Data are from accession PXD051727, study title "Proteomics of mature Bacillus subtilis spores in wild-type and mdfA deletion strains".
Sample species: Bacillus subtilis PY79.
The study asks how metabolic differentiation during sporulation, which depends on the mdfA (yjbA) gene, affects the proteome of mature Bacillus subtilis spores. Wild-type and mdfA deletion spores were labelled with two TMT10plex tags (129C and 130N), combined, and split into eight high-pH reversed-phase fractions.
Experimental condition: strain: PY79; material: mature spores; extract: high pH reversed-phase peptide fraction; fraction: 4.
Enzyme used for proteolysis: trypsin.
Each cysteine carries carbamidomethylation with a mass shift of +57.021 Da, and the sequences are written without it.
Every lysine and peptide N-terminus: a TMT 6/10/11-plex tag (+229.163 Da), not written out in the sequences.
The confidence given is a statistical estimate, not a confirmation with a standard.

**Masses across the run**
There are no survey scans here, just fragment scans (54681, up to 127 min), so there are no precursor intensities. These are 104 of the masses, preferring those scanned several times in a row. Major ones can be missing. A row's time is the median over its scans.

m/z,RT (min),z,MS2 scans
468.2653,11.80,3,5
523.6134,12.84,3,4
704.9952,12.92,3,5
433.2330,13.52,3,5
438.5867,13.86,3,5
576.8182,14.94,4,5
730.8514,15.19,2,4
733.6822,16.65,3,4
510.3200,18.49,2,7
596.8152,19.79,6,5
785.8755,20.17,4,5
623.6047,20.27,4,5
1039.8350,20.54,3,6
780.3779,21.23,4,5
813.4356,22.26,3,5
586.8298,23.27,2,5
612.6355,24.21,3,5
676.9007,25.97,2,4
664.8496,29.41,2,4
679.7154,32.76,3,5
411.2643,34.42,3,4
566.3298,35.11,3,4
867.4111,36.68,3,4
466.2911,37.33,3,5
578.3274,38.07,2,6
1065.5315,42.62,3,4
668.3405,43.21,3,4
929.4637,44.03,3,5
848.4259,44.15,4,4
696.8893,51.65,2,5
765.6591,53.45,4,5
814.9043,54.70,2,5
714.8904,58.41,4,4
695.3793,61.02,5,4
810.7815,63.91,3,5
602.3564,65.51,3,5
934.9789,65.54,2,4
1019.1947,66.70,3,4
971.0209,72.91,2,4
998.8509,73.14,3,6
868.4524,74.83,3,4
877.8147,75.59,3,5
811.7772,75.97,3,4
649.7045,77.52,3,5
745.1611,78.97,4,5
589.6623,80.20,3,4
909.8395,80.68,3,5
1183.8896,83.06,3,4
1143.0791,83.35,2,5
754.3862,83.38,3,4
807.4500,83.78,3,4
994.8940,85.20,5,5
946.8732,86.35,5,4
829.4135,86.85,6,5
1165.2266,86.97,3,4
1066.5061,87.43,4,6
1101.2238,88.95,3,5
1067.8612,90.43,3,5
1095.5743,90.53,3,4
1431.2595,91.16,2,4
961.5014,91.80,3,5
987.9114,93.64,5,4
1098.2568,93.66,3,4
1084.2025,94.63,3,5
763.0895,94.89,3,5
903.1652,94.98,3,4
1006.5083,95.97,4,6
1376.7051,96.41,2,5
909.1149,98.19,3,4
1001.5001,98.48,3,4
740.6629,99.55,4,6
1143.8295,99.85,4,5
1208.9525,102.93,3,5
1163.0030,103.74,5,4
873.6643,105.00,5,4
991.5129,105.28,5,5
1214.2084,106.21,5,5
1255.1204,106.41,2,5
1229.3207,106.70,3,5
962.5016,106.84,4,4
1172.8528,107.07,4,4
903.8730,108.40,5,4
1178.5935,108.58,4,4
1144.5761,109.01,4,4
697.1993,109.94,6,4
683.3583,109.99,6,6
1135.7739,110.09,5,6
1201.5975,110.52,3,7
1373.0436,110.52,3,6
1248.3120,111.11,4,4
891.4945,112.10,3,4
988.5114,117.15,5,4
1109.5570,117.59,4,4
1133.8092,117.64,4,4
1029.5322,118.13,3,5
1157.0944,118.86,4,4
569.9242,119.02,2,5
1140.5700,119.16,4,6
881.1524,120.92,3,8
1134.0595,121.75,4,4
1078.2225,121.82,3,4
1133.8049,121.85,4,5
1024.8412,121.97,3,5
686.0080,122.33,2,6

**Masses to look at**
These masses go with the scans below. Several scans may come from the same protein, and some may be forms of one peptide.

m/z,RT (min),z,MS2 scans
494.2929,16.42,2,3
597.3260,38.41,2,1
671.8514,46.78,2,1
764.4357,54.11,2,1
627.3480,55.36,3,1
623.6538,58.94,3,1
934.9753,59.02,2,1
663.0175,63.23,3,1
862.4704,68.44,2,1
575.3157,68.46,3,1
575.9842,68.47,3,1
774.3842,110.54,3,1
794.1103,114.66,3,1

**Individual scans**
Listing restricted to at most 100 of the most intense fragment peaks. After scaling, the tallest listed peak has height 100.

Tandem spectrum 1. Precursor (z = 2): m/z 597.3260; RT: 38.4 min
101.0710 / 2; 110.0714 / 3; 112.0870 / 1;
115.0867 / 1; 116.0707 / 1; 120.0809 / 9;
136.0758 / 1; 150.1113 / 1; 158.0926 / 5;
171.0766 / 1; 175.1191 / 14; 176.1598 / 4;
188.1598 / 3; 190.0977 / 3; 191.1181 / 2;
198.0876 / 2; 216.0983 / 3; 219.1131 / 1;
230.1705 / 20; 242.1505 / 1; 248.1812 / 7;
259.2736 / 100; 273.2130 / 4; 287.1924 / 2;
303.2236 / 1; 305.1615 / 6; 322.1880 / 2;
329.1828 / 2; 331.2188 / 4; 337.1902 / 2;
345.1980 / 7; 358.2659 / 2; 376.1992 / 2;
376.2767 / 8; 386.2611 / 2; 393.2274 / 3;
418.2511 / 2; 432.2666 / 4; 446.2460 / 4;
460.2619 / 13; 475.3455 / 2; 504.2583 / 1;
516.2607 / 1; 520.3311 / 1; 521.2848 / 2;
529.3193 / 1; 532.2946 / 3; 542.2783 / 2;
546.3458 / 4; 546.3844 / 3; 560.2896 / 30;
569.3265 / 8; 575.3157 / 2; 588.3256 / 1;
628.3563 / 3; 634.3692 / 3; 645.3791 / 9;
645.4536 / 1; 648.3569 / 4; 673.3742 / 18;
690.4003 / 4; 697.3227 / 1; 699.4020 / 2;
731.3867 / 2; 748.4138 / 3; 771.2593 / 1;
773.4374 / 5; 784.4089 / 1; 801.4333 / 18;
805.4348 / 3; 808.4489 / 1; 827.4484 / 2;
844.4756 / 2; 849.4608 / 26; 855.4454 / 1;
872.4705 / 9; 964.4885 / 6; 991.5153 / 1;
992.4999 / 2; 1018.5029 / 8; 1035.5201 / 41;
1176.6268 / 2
Top hit: DTNLQAFR
Chance of being right: 0.99
From: Succinate dehydrogenase iron-sulfur subunit (sdhB, P08066)
Fragment ions:
imm(Q)	101.0710
imm(R-NH3)	112.0870
imm(F)	120.0809
y_1-NH3	158.0926
y_1	175.1191
cleaved tag	230.1705
y_2-NH3	305.1615
y_2	322.1880
int. TNL	329.1828
b_1	345.1980
y_3-NH3	376.1992
y_3	393.2274
a_2	418.2511
b_2	446.2460
y_4-NH3	504.2583
y_4	521.2848
a_3	532.2946
b_3-H2O	542.2783
b_3	560.2896
precursor-H2O²⁺	588.3256
y_5	634.3692
a_4	645.3791
b_4	673.3742
y_6-NH3	731.3867
y_6	748.4138
a_5	773.4374
b_5-NH3	784.4089
b_5	801.4333
a_6	844.4756
y_7	849.4608
b_6-NH3	855.4454
b_6	872.4705

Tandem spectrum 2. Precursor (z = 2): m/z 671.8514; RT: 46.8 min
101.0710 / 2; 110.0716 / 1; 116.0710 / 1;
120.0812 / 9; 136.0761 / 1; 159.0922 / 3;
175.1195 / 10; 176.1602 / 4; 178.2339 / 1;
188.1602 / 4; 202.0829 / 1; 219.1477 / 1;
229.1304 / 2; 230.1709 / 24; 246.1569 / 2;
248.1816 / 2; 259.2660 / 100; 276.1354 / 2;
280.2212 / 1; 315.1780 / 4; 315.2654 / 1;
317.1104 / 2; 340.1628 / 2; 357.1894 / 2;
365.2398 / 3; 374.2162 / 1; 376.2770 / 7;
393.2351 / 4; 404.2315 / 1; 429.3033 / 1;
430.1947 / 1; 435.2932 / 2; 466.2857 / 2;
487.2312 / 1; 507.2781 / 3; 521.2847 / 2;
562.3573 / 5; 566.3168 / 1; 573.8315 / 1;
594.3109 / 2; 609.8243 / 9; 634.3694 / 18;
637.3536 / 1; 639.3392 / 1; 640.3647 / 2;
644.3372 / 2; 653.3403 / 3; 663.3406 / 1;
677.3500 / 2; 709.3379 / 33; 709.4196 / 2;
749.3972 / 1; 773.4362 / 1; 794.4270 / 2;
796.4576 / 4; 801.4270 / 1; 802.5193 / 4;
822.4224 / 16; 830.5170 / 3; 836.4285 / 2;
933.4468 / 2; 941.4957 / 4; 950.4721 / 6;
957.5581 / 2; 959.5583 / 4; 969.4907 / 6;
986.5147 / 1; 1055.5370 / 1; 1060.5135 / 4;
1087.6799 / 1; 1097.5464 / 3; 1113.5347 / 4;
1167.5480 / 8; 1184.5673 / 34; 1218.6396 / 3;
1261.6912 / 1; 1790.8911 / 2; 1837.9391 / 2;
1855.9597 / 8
Top hit: YNSDLFQAR
Chance of being right: 0.99
From: Fatty-acid peroxygenase (cypC, O31440)
Fragment ions:
imm(Q)	101.0710
imm(F)	120.0812
imm(Y)	136.0761
y_1	175.1195
y_2-NH3	229.1304
cleaved tag	230.1709
y_2	246.1569
int. NSD	317.1104
y_3-NH3	357.1894
a_1	365.2398
y_3	374.2162
b_1	393.2351
int. NSDL	430.1947
b_2	507.2781
y_4	521.2847
a_3	566.3168
b_3	594.3109
y_5	634.3694
precursor-NH3²⁺	663.3406
b_4	709.3379
y_6	749.3972
a_5	794.4270
b_5	822.4224
y_7	836.4285
y_8-NH3	933.4468
a_6	941.4957
y_8	950.4721
b_6	969.4907
b_7	1097.5464

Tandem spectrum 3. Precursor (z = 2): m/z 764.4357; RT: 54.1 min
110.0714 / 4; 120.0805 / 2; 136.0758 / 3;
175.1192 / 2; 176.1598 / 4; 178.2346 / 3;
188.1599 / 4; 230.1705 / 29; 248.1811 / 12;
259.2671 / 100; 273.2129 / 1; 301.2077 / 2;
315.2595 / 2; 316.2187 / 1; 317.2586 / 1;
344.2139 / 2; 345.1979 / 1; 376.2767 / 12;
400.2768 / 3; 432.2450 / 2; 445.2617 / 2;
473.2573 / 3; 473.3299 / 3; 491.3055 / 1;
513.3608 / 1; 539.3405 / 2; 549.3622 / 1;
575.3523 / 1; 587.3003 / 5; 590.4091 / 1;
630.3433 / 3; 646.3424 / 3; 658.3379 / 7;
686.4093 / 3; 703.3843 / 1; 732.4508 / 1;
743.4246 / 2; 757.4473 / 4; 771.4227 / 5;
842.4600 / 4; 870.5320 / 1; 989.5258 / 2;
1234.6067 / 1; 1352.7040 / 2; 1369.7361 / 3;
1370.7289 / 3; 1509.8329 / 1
Top hit: NENAIAFYK
Chance of being right: 0.99
From: Spermidine/spermine N(1)-acetyltransferase (paiA, P21340)
Fragment ions:
imm(F)	120.0805
imm(Y)	136.0758
cleaved tag	230.1705
a_1	316.2187
b_1	344.2139
y_1	376.2767
a_2	445.2617
b_2	473.2573
y_2	539.3405
b_3	587.3003
a_4	630.3433
b_4	658.3379
y_3	686.4093
a_5	743.4246
y_4	757.4473
b_5	771.4227
b_6	842.4600
y_5	870.5320
b_7	989.5258

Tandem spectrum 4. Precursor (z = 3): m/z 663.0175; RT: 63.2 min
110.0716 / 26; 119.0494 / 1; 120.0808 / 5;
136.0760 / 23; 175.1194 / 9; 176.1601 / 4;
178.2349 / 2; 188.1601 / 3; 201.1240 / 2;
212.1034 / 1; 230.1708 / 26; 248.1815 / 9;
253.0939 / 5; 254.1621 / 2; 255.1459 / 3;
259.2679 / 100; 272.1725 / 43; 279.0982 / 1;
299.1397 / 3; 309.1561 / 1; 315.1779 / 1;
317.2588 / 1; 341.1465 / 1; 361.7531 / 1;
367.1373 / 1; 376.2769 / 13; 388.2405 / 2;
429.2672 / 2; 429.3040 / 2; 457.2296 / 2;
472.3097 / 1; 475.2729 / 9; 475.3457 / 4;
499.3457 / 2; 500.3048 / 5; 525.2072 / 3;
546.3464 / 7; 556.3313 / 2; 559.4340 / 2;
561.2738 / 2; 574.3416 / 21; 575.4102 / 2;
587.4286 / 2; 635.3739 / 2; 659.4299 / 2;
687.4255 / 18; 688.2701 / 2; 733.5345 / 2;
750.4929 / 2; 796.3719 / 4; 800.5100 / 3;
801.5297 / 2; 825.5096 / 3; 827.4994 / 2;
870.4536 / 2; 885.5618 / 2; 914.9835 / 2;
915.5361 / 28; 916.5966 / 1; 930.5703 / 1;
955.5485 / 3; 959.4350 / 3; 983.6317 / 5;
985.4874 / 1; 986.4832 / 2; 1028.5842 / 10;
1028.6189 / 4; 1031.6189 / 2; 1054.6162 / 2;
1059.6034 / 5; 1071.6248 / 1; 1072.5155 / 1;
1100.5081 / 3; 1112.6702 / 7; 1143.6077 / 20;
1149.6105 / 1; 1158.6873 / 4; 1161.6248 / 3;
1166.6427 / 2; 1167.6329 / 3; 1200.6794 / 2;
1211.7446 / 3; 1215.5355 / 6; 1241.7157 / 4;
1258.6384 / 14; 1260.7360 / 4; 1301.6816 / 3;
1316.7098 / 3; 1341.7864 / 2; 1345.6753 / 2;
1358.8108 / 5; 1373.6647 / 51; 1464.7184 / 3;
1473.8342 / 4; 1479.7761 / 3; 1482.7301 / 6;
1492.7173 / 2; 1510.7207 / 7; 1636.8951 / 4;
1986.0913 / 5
Top hit: GTSVLLDLYGTNHDPR
Chance of being right: 0.99
From: Fatty-acid peroxygenase (cypC, O31440)
Fragment ions:
imm(H)	110.0716
imm(Y)	136.0760
y_1	175.1194
cleaved tag	230.1708
y_2-H2O	254.1621
y_2-NH3	255.1459
y_2	272.1725
int. NHD	367.1373
b_2	388.2405
b_3	475.2729
a_4	546.3464
b_4-H2O	556.3313
b_4	574.3416
a_5	659.4299
b_5	687.4255
y_7	796.3719
b_6	800.5100
b_7	915.5361
y_8	959.4350
b_8	1028.6189
y_9	1072.5155

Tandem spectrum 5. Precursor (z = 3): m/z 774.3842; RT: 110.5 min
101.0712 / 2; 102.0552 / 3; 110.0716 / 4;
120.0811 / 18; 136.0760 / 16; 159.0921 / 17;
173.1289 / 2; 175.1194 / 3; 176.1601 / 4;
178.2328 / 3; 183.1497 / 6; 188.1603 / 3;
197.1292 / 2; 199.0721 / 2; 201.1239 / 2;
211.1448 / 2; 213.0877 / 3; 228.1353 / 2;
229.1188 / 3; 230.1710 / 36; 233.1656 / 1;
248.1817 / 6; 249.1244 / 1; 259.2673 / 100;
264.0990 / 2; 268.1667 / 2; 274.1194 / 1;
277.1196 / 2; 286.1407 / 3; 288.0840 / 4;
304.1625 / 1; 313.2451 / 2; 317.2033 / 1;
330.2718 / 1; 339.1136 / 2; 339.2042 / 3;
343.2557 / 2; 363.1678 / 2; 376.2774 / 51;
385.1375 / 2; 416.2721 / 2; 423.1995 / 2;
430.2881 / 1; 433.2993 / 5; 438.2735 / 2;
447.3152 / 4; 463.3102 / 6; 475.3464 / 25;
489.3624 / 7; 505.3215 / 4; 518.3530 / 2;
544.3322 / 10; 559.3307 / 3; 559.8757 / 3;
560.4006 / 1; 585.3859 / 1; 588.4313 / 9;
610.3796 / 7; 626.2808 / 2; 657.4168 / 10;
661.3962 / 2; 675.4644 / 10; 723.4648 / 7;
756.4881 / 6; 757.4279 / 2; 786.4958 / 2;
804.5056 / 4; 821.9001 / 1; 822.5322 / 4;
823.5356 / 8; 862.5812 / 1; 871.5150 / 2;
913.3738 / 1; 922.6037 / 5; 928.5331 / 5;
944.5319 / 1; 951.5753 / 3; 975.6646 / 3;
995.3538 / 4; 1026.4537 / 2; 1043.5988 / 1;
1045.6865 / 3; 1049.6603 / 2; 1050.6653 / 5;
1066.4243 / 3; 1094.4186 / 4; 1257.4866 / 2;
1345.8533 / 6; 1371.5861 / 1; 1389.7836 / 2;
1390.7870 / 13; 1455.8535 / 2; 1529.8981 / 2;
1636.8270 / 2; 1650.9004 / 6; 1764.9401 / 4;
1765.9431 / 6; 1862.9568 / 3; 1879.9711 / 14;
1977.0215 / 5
Top hit: no reliable match

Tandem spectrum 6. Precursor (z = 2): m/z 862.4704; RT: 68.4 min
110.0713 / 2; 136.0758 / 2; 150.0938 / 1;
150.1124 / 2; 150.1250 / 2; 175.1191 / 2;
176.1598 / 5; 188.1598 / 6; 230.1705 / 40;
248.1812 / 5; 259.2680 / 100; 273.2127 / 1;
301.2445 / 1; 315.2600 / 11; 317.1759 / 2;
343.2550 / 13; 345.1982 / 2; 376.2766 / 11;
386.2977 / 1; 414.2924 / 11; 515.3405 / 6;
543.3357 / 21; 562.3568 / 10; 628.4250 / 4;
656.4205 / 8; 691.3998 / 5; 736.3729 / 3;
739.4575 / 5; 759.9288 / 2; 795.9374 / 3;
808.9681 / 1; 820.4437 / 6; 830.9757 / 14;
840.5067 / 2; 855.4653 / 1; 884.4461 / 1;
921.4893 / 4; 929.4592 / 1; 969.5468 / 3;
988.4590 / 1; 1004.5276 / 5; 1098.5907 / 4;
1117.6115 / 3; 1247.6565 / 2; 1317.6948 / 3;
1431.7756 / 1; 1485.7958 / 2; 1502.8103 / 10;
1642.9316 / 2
Top hit: LAELM(ox)TEEWK
Chance of being right: 0.99
From: Fatty-acid peroxygenase (cypC, O31440)
Fragment ions:
cleaved tag	230.1705
a_1	315.2600
b_1	343.2550
y_1	376.2766
a_2	386.2977
b_2	414.2924
a_3	515.3405
b_3	543.3357
y_2	562.3568
a_4	628.4250
b_4	656.4205
y_3	691.3998
b_5-CH4SO	739.4575
y_4	820.4437
b_6-CH4SO	840.5067
y_5	921.4893
b_7-CH4SO	969.5468
y_6-CH4SO	1004.5276
b_8-CH4SO	1098.5907
y_7-CH4SO	1117.6115
y_9-CH4SO	1317.6948

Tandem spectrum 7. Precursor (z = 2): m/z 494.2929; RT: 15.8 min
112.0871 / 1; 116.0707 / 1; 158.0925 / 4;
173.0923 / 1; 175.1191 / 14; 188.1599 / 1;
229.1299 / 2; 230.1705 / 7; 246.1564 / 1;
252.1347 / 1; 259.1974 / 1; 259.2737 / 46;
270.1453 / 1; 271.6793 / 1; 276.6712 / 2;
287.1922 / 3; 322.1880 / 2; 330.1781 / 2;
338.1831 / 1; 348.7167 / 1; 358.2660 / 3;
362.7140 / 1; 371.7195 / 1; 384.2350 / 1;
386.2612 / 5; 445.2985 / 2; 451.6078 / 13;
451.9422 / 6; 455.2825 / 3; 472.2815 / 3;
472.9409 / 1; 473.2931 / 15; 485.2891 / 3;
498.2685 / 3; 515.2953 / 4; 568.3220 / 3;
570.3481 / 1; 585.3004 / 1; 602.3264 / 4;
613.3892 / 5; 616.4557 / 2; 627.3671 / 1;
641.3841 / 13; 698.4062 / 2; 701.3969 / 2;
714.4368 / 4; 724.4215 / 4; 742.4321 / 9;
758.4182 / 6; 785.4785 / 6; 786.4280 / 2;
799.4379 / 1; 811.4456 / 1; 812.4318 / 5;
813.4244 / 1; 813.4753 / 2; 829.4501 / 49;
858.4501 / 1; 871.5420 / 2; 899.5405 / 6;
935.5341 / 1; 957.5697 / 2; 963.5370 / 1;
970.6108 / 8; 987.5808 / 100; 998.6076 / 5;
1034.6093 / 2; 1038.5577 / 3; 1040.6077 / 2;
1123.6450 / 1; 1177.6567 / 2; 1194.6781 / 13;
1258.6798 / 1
Top hit: GVSPATAR
Chance of being right: 0.99
From: Octanoyl-[GcvH]:protein N-octanoyltransferase (lipL, P39648)
Fragment ions:
imm(R-NH3)	112.0871
y_1-NH3	158.0925
y_1	175.1191
y_2-NH3	229.1299
cleaved tag	230.1705
y_2	246.1564
int. PAT-H2O	252.1347
a_1	259.1974
int. PAT	270.1453
b_1	287.1922
y_3-NH3	330.1781
a_2	358.2660
b_2	386.2612
a_3	445.2985
b_3-H2O	455.2825
b_3	473.2931
precursor-H2O²⁺	485.2891
y_5-NH3	498.2685
y_5	515.2953
b_4	570.3481
y_6-NH3	585.3004
y_6	602.3264
a_5	613.3892
b_5	641.3841
y_7	701.3969
a_6	714.4368
b_6-H2O	724.4215
b_6	742.4321
a_7	785.4785
b_7	813.4753
precursor	987.5808

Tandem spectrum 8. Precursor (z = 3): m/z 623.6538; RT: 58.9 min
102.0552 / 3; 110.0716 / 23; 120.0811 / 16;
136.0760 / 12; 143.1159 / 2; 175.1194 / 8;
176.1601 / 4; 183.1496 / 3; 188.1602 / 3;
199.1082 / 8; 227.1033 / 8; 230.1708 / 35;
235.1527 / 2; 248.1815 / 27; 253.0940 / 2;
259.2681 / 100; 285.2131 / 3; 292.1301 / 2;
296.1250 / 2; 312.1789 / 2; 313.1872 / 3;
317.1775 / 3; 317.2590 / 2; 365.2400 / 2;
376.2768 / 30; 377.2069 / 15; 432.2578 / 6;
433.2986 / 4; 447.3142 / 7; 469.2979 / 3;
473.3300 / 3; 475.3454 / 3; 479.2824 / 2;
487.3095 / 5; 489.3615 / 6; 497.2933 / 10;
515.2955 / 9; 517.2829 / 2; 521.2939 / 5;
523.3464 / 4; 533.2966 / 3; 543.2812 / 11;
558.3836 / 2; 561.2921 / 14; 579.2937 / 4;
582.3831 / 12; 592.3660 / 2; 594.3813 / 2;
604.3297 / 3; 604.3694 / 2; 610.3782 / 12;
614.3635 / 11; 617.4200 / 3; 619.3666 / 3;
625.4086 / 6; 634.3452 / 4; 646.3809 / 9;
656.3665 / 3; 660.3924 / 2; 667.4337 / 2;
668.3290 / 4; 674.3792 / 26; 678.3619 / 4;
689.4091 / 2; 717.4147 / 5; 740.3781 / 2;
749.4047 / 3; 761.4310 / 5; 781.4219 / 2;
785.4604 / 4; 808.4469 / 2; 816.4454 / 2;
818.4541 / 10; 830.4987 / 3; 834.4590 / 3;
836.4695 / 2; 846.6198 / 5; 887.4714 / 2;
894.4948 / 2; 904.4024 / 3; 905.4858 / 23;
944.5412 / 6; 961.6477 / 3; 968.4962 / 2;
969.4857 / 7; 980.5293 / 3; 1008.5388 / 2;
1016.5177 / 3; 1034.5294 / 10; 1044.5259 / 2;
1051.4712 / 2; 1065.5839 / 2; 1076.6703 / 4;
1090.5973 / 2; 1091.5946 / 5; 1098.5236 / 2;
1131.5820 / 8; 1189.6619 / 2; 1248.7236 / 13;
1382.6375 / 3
Top hit: M(ox)PSLPESGFVM(ox)SGIR
Chance of being right: 0.99
From: Fatty-acid peroxygenase (cypC, O31440)
Fragment ions:
imm(E)	102.0552
imm(F)	120.0811
y_1	175.1194
cleaved tag	230.1708
b_1	377.2069
y_4	432.2578
b_3-CH4SO	497.2933
y_5-CH4SO	515.2955
a_3	533.2966
b_3-H2O	543.2812
b_3	561.2921
y_5	579.2937
b_4-CH4SO	610.3782
y_6-CH4SO	614.3635
a_4	646.3809
b_4-H2O	656.3665
b_4	674.3792
y_6	678.3619
y_7-CH4SO	761.4310
y_8-CH4SO	818.4541
b_6-CH4SO	836.4695
y_9-CH4SO	905.4858
y_9	969.4857
b_8-CH4SO	980.5293
y_10-CH4SO	1034.5294
b_8	1044.5259
y_10	1098.5236
y_11-CH4SO	1131.5820

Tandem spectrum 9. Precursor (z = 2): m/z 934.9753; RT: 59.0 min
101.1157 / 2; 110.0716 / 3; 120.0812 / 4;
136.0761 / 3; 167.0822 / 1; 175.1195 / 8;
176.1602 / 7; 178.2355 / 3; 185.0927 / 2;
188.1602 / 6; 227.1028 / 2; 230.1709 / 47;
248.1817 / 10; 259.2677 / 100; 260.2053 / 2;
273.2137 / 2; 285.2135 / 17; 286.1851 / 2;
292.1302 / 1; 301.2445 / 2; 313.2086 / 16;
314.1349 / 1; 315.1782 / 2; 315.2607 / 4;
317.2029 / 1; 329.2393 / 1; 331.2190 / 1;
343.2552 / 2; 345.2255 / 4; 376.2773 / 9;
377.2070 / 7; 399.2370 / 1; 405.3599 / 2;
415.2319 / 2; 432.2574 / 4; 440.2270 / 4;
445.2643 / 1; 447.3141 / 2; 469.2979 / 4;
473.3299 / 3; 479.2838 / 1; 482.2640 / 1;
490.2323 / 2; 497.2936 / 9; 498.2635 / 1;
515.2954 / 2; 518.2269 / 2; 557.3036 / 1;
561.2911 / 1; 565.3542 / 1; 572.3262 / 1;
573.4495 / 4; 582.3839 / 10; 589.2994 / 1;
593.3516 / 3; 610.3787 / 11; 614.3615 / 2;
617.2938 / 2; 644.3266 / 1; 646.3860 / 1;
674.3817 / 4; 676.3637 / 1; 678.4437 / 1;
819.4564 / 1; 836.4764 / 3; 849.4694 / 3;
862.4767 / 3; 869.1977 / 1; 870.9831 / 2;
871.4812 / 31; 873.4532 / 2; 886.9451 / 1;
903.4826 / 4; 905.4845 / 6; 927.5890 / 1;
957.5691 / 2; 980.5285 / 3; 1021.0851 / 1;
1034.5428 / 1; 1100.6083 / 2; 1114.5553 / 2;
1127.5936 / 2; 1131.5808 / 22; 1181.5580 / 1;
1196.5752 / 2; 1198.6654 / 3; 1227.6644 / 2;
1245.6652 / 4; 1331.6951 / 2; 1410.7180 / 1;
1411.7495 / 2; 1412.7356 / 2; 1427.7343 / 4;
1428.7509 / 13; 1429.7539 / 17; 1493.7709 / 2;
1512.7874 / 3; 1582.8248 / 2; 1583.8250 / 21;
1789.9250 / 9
The same neutral mass as scan 8, in a different charge state and at about the same time. Recurring here: scan 8's b_1, b_3, b_4, y_1 and y_4.
Top hit: M(ox)PSLPESGFVM(ox)SGIR
Chance of being right: 0.90
From: Fatty-acid peroxygenase (cypC, O31440)
Fragment ions:
imm(F)	120.0812
y_1	175.1195
cleaved tag	230.1709
y_3	345.2255
b_1	377.2070
y_4-NH3	415.2319
y_4	432.2574
b_3-CH4SO	497.2936
y_5-CH4SO	515.2954
b_3	561.2911
b_4-CH4SO	610.3787
y_6-CH4SO	614.3615
a_4	646.3860
b_4	674.3817
b_6-CH4SO	836.4764
y_9-CH4SO	905.4845
b_8-CH4SO	980.5285
b_9-CH4SO	1127.5936
y_11-CH4SO	1131.5808
y_13-CH4SO	1331.6951
y_14-CH4SO	1428.7509
y_14-CH4SO M+1	1429.7539

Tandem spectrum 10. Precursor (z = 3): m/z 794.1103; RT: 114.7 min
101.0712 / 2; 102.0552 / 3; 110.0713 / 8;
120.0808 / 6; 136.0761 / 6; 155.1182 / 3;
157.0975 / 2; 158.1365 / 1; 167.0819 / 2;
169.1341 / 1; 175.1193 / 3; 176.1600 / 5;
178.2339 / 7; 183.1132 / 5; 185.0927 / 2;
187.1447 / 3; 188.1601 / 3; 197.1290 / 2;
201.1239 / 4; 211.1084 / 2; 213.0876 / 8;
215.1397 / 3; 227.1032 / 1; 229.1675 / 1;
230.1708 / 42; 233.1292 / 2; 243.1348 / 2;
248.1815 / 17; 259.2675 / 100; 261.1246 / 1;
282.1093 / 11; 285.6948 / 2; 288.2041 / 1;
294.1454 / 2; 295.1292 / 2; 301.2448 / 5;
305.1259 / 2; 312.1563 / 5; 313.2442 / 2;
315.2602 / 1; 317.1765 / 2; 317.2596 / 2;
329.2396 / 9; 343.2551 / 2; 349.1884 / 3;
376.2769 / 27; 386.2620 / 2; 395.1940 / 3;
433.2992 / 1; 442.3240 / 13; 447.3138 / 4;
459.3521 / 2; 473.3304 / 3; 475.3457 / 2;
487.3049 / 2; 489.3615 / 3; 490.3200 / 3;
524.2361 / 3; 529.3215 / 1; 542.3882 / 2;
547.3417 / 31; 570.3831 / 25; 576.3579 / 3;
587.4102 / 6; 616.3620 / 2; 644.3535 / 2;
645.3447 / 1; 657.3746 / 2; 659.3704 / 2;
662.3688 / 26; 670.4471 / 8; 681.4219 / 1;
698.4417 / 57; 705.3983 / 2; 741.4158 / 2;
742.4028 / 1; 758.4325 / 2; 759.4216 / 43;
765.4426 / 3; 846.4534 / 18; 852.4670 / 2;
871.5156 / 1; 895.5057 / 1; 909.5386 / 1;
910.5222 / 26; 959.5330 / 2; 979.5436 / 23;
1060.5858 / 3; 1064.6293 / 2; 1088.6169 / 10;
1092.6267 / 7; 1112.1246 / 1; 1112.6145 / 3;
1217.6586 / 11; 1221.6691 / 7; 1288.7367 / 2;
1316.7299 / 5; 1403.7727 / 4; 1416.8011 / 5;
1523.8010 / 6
Top hit: WEKADEVVLFEEAK
Chance of being right: 0.90
From: Fatty-acid peroxygenase (cypC, O31440)
Fragment ions:
imm(E)	102.0552
imm(F)	120.0808
cleaved tag	230.1708
y_1	376.2769
y_2	447.3138
y_3	576.3579
y_4	705.3983
y_5	852.4670
y_7	1064.6293
b_5	1088.6169
b_6	1217.6586
a_7	1288.7367
b_7	1316.7299

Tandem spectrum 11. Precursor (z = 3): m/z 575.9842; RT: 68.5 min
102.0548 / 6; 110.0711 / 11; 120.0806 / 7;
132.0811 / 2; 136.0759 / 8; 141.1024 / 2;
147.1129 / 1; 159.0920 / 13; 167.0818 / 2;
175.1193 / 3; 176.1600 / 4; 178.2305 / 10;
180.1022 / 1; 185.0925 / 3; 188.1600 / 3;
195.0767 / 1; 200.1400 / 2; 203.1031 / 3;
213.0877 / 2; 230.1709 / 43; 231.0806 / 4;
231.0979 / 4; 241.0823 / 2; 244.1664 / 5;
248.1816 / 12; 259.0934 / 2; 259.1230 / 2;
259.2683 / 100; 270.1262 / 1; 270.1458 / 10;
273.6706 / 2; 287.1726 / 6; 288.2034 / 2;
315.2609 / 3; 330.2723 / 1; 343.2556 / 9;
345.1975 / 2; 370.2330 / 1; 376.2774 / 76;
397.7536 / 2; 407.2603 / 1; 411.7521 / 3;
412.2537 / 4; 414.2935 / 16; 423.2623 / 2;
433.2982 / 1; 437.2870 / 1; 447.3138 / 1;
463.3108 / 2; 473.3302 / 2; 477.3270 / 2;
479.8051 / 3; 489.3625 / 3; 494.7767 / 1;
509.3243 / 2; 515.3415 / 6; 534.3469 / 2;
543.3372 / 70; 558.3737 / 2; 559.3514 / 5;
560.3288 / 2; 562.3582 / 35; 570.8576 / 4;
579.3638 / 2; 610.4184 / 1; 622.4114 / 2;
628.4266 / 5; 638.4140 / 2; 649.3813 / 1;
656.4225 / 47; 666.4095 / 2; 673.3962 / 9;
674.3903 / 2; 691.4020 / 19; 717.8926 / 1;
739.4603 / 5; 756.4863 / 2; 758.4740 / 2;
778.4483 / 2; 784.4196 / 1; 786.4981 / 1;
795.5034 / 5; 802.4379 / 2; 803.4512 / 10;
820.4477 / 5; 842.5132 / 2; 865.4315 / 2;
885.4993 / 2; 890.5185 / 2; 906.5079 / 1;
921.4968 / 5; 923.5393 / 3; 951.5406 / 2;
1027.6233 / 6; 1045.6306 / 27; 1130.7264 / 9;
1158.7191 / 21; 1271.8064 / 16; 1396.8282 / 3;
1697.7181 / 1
Top hit: LAELM(ox)TEEWK isolated at M+2
Chance of being right: 0.99
From: Fatty-acid peroxygenase (cypC, O31440)
Fragment ions:
imm(E)	102.0548
imm(W)	159.0920
int. TE-CO	203.1031
int. TE-H2O	213.0877
cleaved tag	230.1709
int. TE	231.0979
int. EE-H2O	241.0823
int. EE	259.0934
a_1	315.2609
b_1	343.2556
y_1	376.2774
b_2	414.2935
a_3	515.3415
b_3	543.3372
y_2	562.3582
a_4	628.4266
b_4-H2O	638.4140
b_4	656.4225
y_3-H2O	673.3962
y_3	691.4020
b_5-CH4SO	739.4603
y_4-H2O	802.4379
b_5	803.4512
y_4	820.4477
y_5	921.4968

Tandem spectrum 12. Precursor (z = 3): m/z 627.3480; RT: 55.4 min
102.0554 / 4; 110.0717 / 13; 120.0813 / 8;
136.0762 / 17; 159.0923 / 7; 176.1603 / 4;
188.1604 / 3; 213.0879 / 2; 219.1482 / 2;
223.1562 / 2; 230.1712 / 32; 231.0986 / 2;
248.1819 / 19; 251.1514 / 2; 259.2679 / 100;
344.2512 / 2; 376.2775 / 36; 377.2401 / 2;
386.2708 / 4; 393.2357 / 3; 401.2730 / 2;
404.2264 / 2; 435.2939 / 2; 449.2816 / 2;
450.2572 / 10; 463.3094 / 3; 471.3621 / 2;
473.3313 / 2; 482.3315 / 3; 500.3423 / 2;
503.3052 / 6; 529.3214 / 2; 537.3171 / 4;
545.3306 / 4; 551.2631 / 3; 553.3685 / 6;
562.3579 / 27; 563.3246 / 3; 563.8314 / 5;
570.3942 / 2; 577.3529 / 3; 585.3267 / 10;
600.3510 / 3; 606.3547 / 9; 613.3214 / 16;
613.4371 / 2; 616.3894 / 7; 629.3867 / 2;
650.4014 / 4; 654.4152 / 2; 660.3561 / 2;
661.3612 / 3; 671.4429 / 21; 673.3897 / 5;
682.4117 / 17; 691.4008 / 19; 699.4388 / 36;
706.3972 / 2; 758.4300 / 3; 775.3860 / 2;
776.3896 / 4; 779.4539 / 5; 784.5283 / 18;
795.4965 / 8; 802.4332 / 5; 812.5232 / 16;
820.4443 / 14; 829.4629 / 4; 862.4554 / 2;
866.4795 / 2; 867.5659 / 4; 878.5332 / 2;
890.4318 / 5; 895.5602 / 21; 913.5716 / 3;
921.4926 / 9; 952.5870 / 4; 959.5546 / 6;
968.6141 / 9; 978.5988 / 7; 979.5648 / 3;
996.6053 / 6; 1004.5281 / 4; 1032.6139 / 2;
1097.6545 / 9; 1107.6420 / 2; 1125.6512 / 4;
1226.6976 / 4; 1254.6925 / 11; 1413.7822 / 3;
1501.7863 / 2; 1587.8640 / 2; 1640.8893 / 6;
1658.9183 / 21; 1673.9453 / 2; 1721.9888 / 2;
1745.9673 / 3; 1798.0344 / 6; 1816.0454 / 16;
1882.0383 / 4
Compared with scan 6, the neutral mass is about 156.10 Da heavier. Recurring here: that scan's y_1, y_2, y_3, y_4 and y_5. Shifted by that mass: that scan's b_2 to 570.3942 (b_3 here), b_3 to 699.4388 (b_4 here), b_4 to 812.5232 (b_5 here).
Top hit: RLAELM(ox)TEEWK
Chance of being right: 0.99
From: Fatty-acid peroxygenase (cypC, O31440)
Fragment ions:
imm(E)	102.0554
imm(W)	159.0923
cleaved tag	230.1712
y_1	376.2775
b_1	386.2708
a_2	471.3621
b_2-NH3	482.3315
y_2-NH3	545.3306
b_3-NH3	553.3685
y_2	562.3579
b_3	570.3942
a_4	671.4429
y_3-H2O	673.3897
b_4-NH3	682.4117
y_3	691.4008
b_4	699.4388
a_5	784.5283
b_5-NH3	795.4965
y_4-H2O	802.4332
b_5	812.5232
y_4	820.4443
b_6-CH4SO	895.5602
y_5	921.4926
b_6	959.5546
b_7-CH4SO	996.6053
y_6-CH4SO	1004.5281
b_8-CH4SO	1125.6512
b_9-CH4SO	1254.6925
Looks chimeric with: TATIYM(ox)TFENSK, charge 3, m/z 627.34; its peaks: y_2 463.3094, b_3 503.3052, y_3 577.3529, b_4 616.3894, y_4 706.3972, b_5 779.4539

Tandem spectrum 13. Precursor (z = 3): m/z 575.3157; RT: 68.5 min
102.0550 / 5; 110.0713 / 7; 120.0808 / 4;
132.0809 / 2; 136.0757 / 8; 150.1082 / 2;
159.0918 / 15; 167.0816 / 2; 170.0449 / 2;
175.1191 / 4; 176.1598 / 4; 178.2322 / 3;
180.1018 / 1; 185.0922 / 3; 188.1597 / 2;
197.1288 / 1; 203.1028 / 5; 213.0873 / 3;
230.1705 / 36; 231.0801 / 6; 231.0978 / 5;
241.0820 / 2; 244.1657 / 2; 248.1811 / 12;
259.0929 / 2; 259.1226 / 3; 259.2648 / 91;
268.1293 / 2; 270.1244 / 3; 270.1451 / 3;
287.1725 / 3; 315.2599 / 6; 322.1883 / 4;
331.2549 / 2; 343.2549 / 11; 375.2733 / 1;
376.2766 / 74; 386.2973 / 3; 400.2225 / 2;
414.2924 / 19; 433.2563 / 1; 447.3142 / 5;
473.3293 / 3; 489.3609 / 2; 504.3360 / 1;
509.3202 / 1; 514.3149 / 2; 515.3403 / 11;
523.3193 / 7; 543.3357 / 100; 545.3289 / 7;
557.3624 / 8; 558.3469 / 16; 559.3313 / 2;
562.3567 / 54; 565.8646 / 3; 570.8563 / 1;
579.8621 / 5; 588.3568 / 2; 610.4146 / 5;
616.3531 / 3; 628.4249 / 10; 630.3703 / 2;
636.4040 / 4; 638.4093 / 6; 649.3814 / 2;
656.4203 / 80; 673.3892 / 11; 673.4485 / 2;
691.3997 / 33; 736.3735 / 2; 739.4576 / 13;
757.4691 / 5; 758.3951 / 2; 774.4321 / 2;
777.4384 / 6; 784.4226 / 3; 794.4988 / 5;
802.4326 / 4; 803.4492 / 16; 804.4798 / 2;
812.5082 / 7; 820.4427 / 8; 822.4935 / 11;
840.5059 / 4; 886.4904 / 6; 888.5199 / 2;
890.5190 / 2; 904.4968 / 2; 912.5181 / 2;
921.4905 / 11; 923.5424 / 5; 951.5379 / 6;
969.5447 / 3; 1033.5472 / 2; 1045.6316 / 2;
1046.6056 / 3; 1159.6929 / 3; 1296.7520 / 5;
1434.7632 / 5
The same neutral mass as scan 6, at another charge and at about the same time. The peaks in common include that scan's b_2, b_3, b_4, y_1, y_2, y_3, y_4 and y_5.
Top hit: LAELM(ox)TEEWK
Chance of being right: 0.99
From: Fatty-acid peroxygenase (cypC, O31440)
Fragment ions:
imm(E)	102.0550
imm(W)	159.0918
int. TE-CO	203.1028
int. TE-H2O	213.0873
cleaved tag	230.1705
int. TE	231.0978
int. EE-H2O	241.0820
int. EE	259.0929
a_1	315.2599
b_1	343.2549
y_1	376.2766
a_2	386.2973
b_2	414.2924
a_3	515.3403
b_3	543.3357
y_2-NH3	545.3289
y_2	562.3567
a_4	628.4249
b_4-H2O	638.4093
b_4	656.4203
y_3-H2O	673.3892
y_3	691.3997
b_5-CH4SO	739.4576
y_4-H2O	802.4326
b_5	803.4492
y_4	820.4427
b_6-CH4SO	840.5059
b_6-H2O	886.4904
b_6	904.4968
y_5	921.4905
b_7-CH4SO	969.5447
b_7	1033.5472

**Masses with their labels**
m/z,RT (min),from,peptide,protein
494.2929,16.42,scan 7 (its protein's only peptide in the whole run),GVSPATAR,lipL (rests on one peptide)
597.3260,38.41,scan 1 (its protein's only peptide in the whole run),DTNLQAFR,sdhB (rests on one peptide)
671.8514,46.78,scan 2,YNSDLFQAR,cypC
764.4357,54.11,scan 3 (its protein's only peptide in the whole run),NENAIAFYK,paiA (rests on one peptide)
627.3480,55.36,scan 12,RLAELM(ox)TEEWK,cypC
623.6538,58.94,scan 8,M(ox)PSLPESGFVM(ox)SGIR,cypC
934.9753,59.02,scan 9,M(ox)PSLPESGFVM(ox)SGIR,cypC
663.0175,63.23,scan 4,GTSVLLDLYGTNHDPR,cypC
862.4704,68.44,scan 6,LAELM(ox)TEEWK,cypC
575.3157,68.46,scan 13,LAELM(ox)TEEWK,cypC
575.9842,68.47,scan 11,LAELM(ox)TEEWK isolated at M+2,cypC
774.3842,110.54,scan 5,unknown,-
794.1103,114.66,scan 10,WEKADEVVLFEEAK,cypC

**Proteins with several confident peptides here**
- Scans 2, 4, 6, 8, 9, 10, 11, 12 and 13: 6 peptides of Fatty-acid peroxygenase (cypC, O31440). These scans cover residues 32-40, 110-120, 126-139, 311-326 and 400-414 of its 417 residues.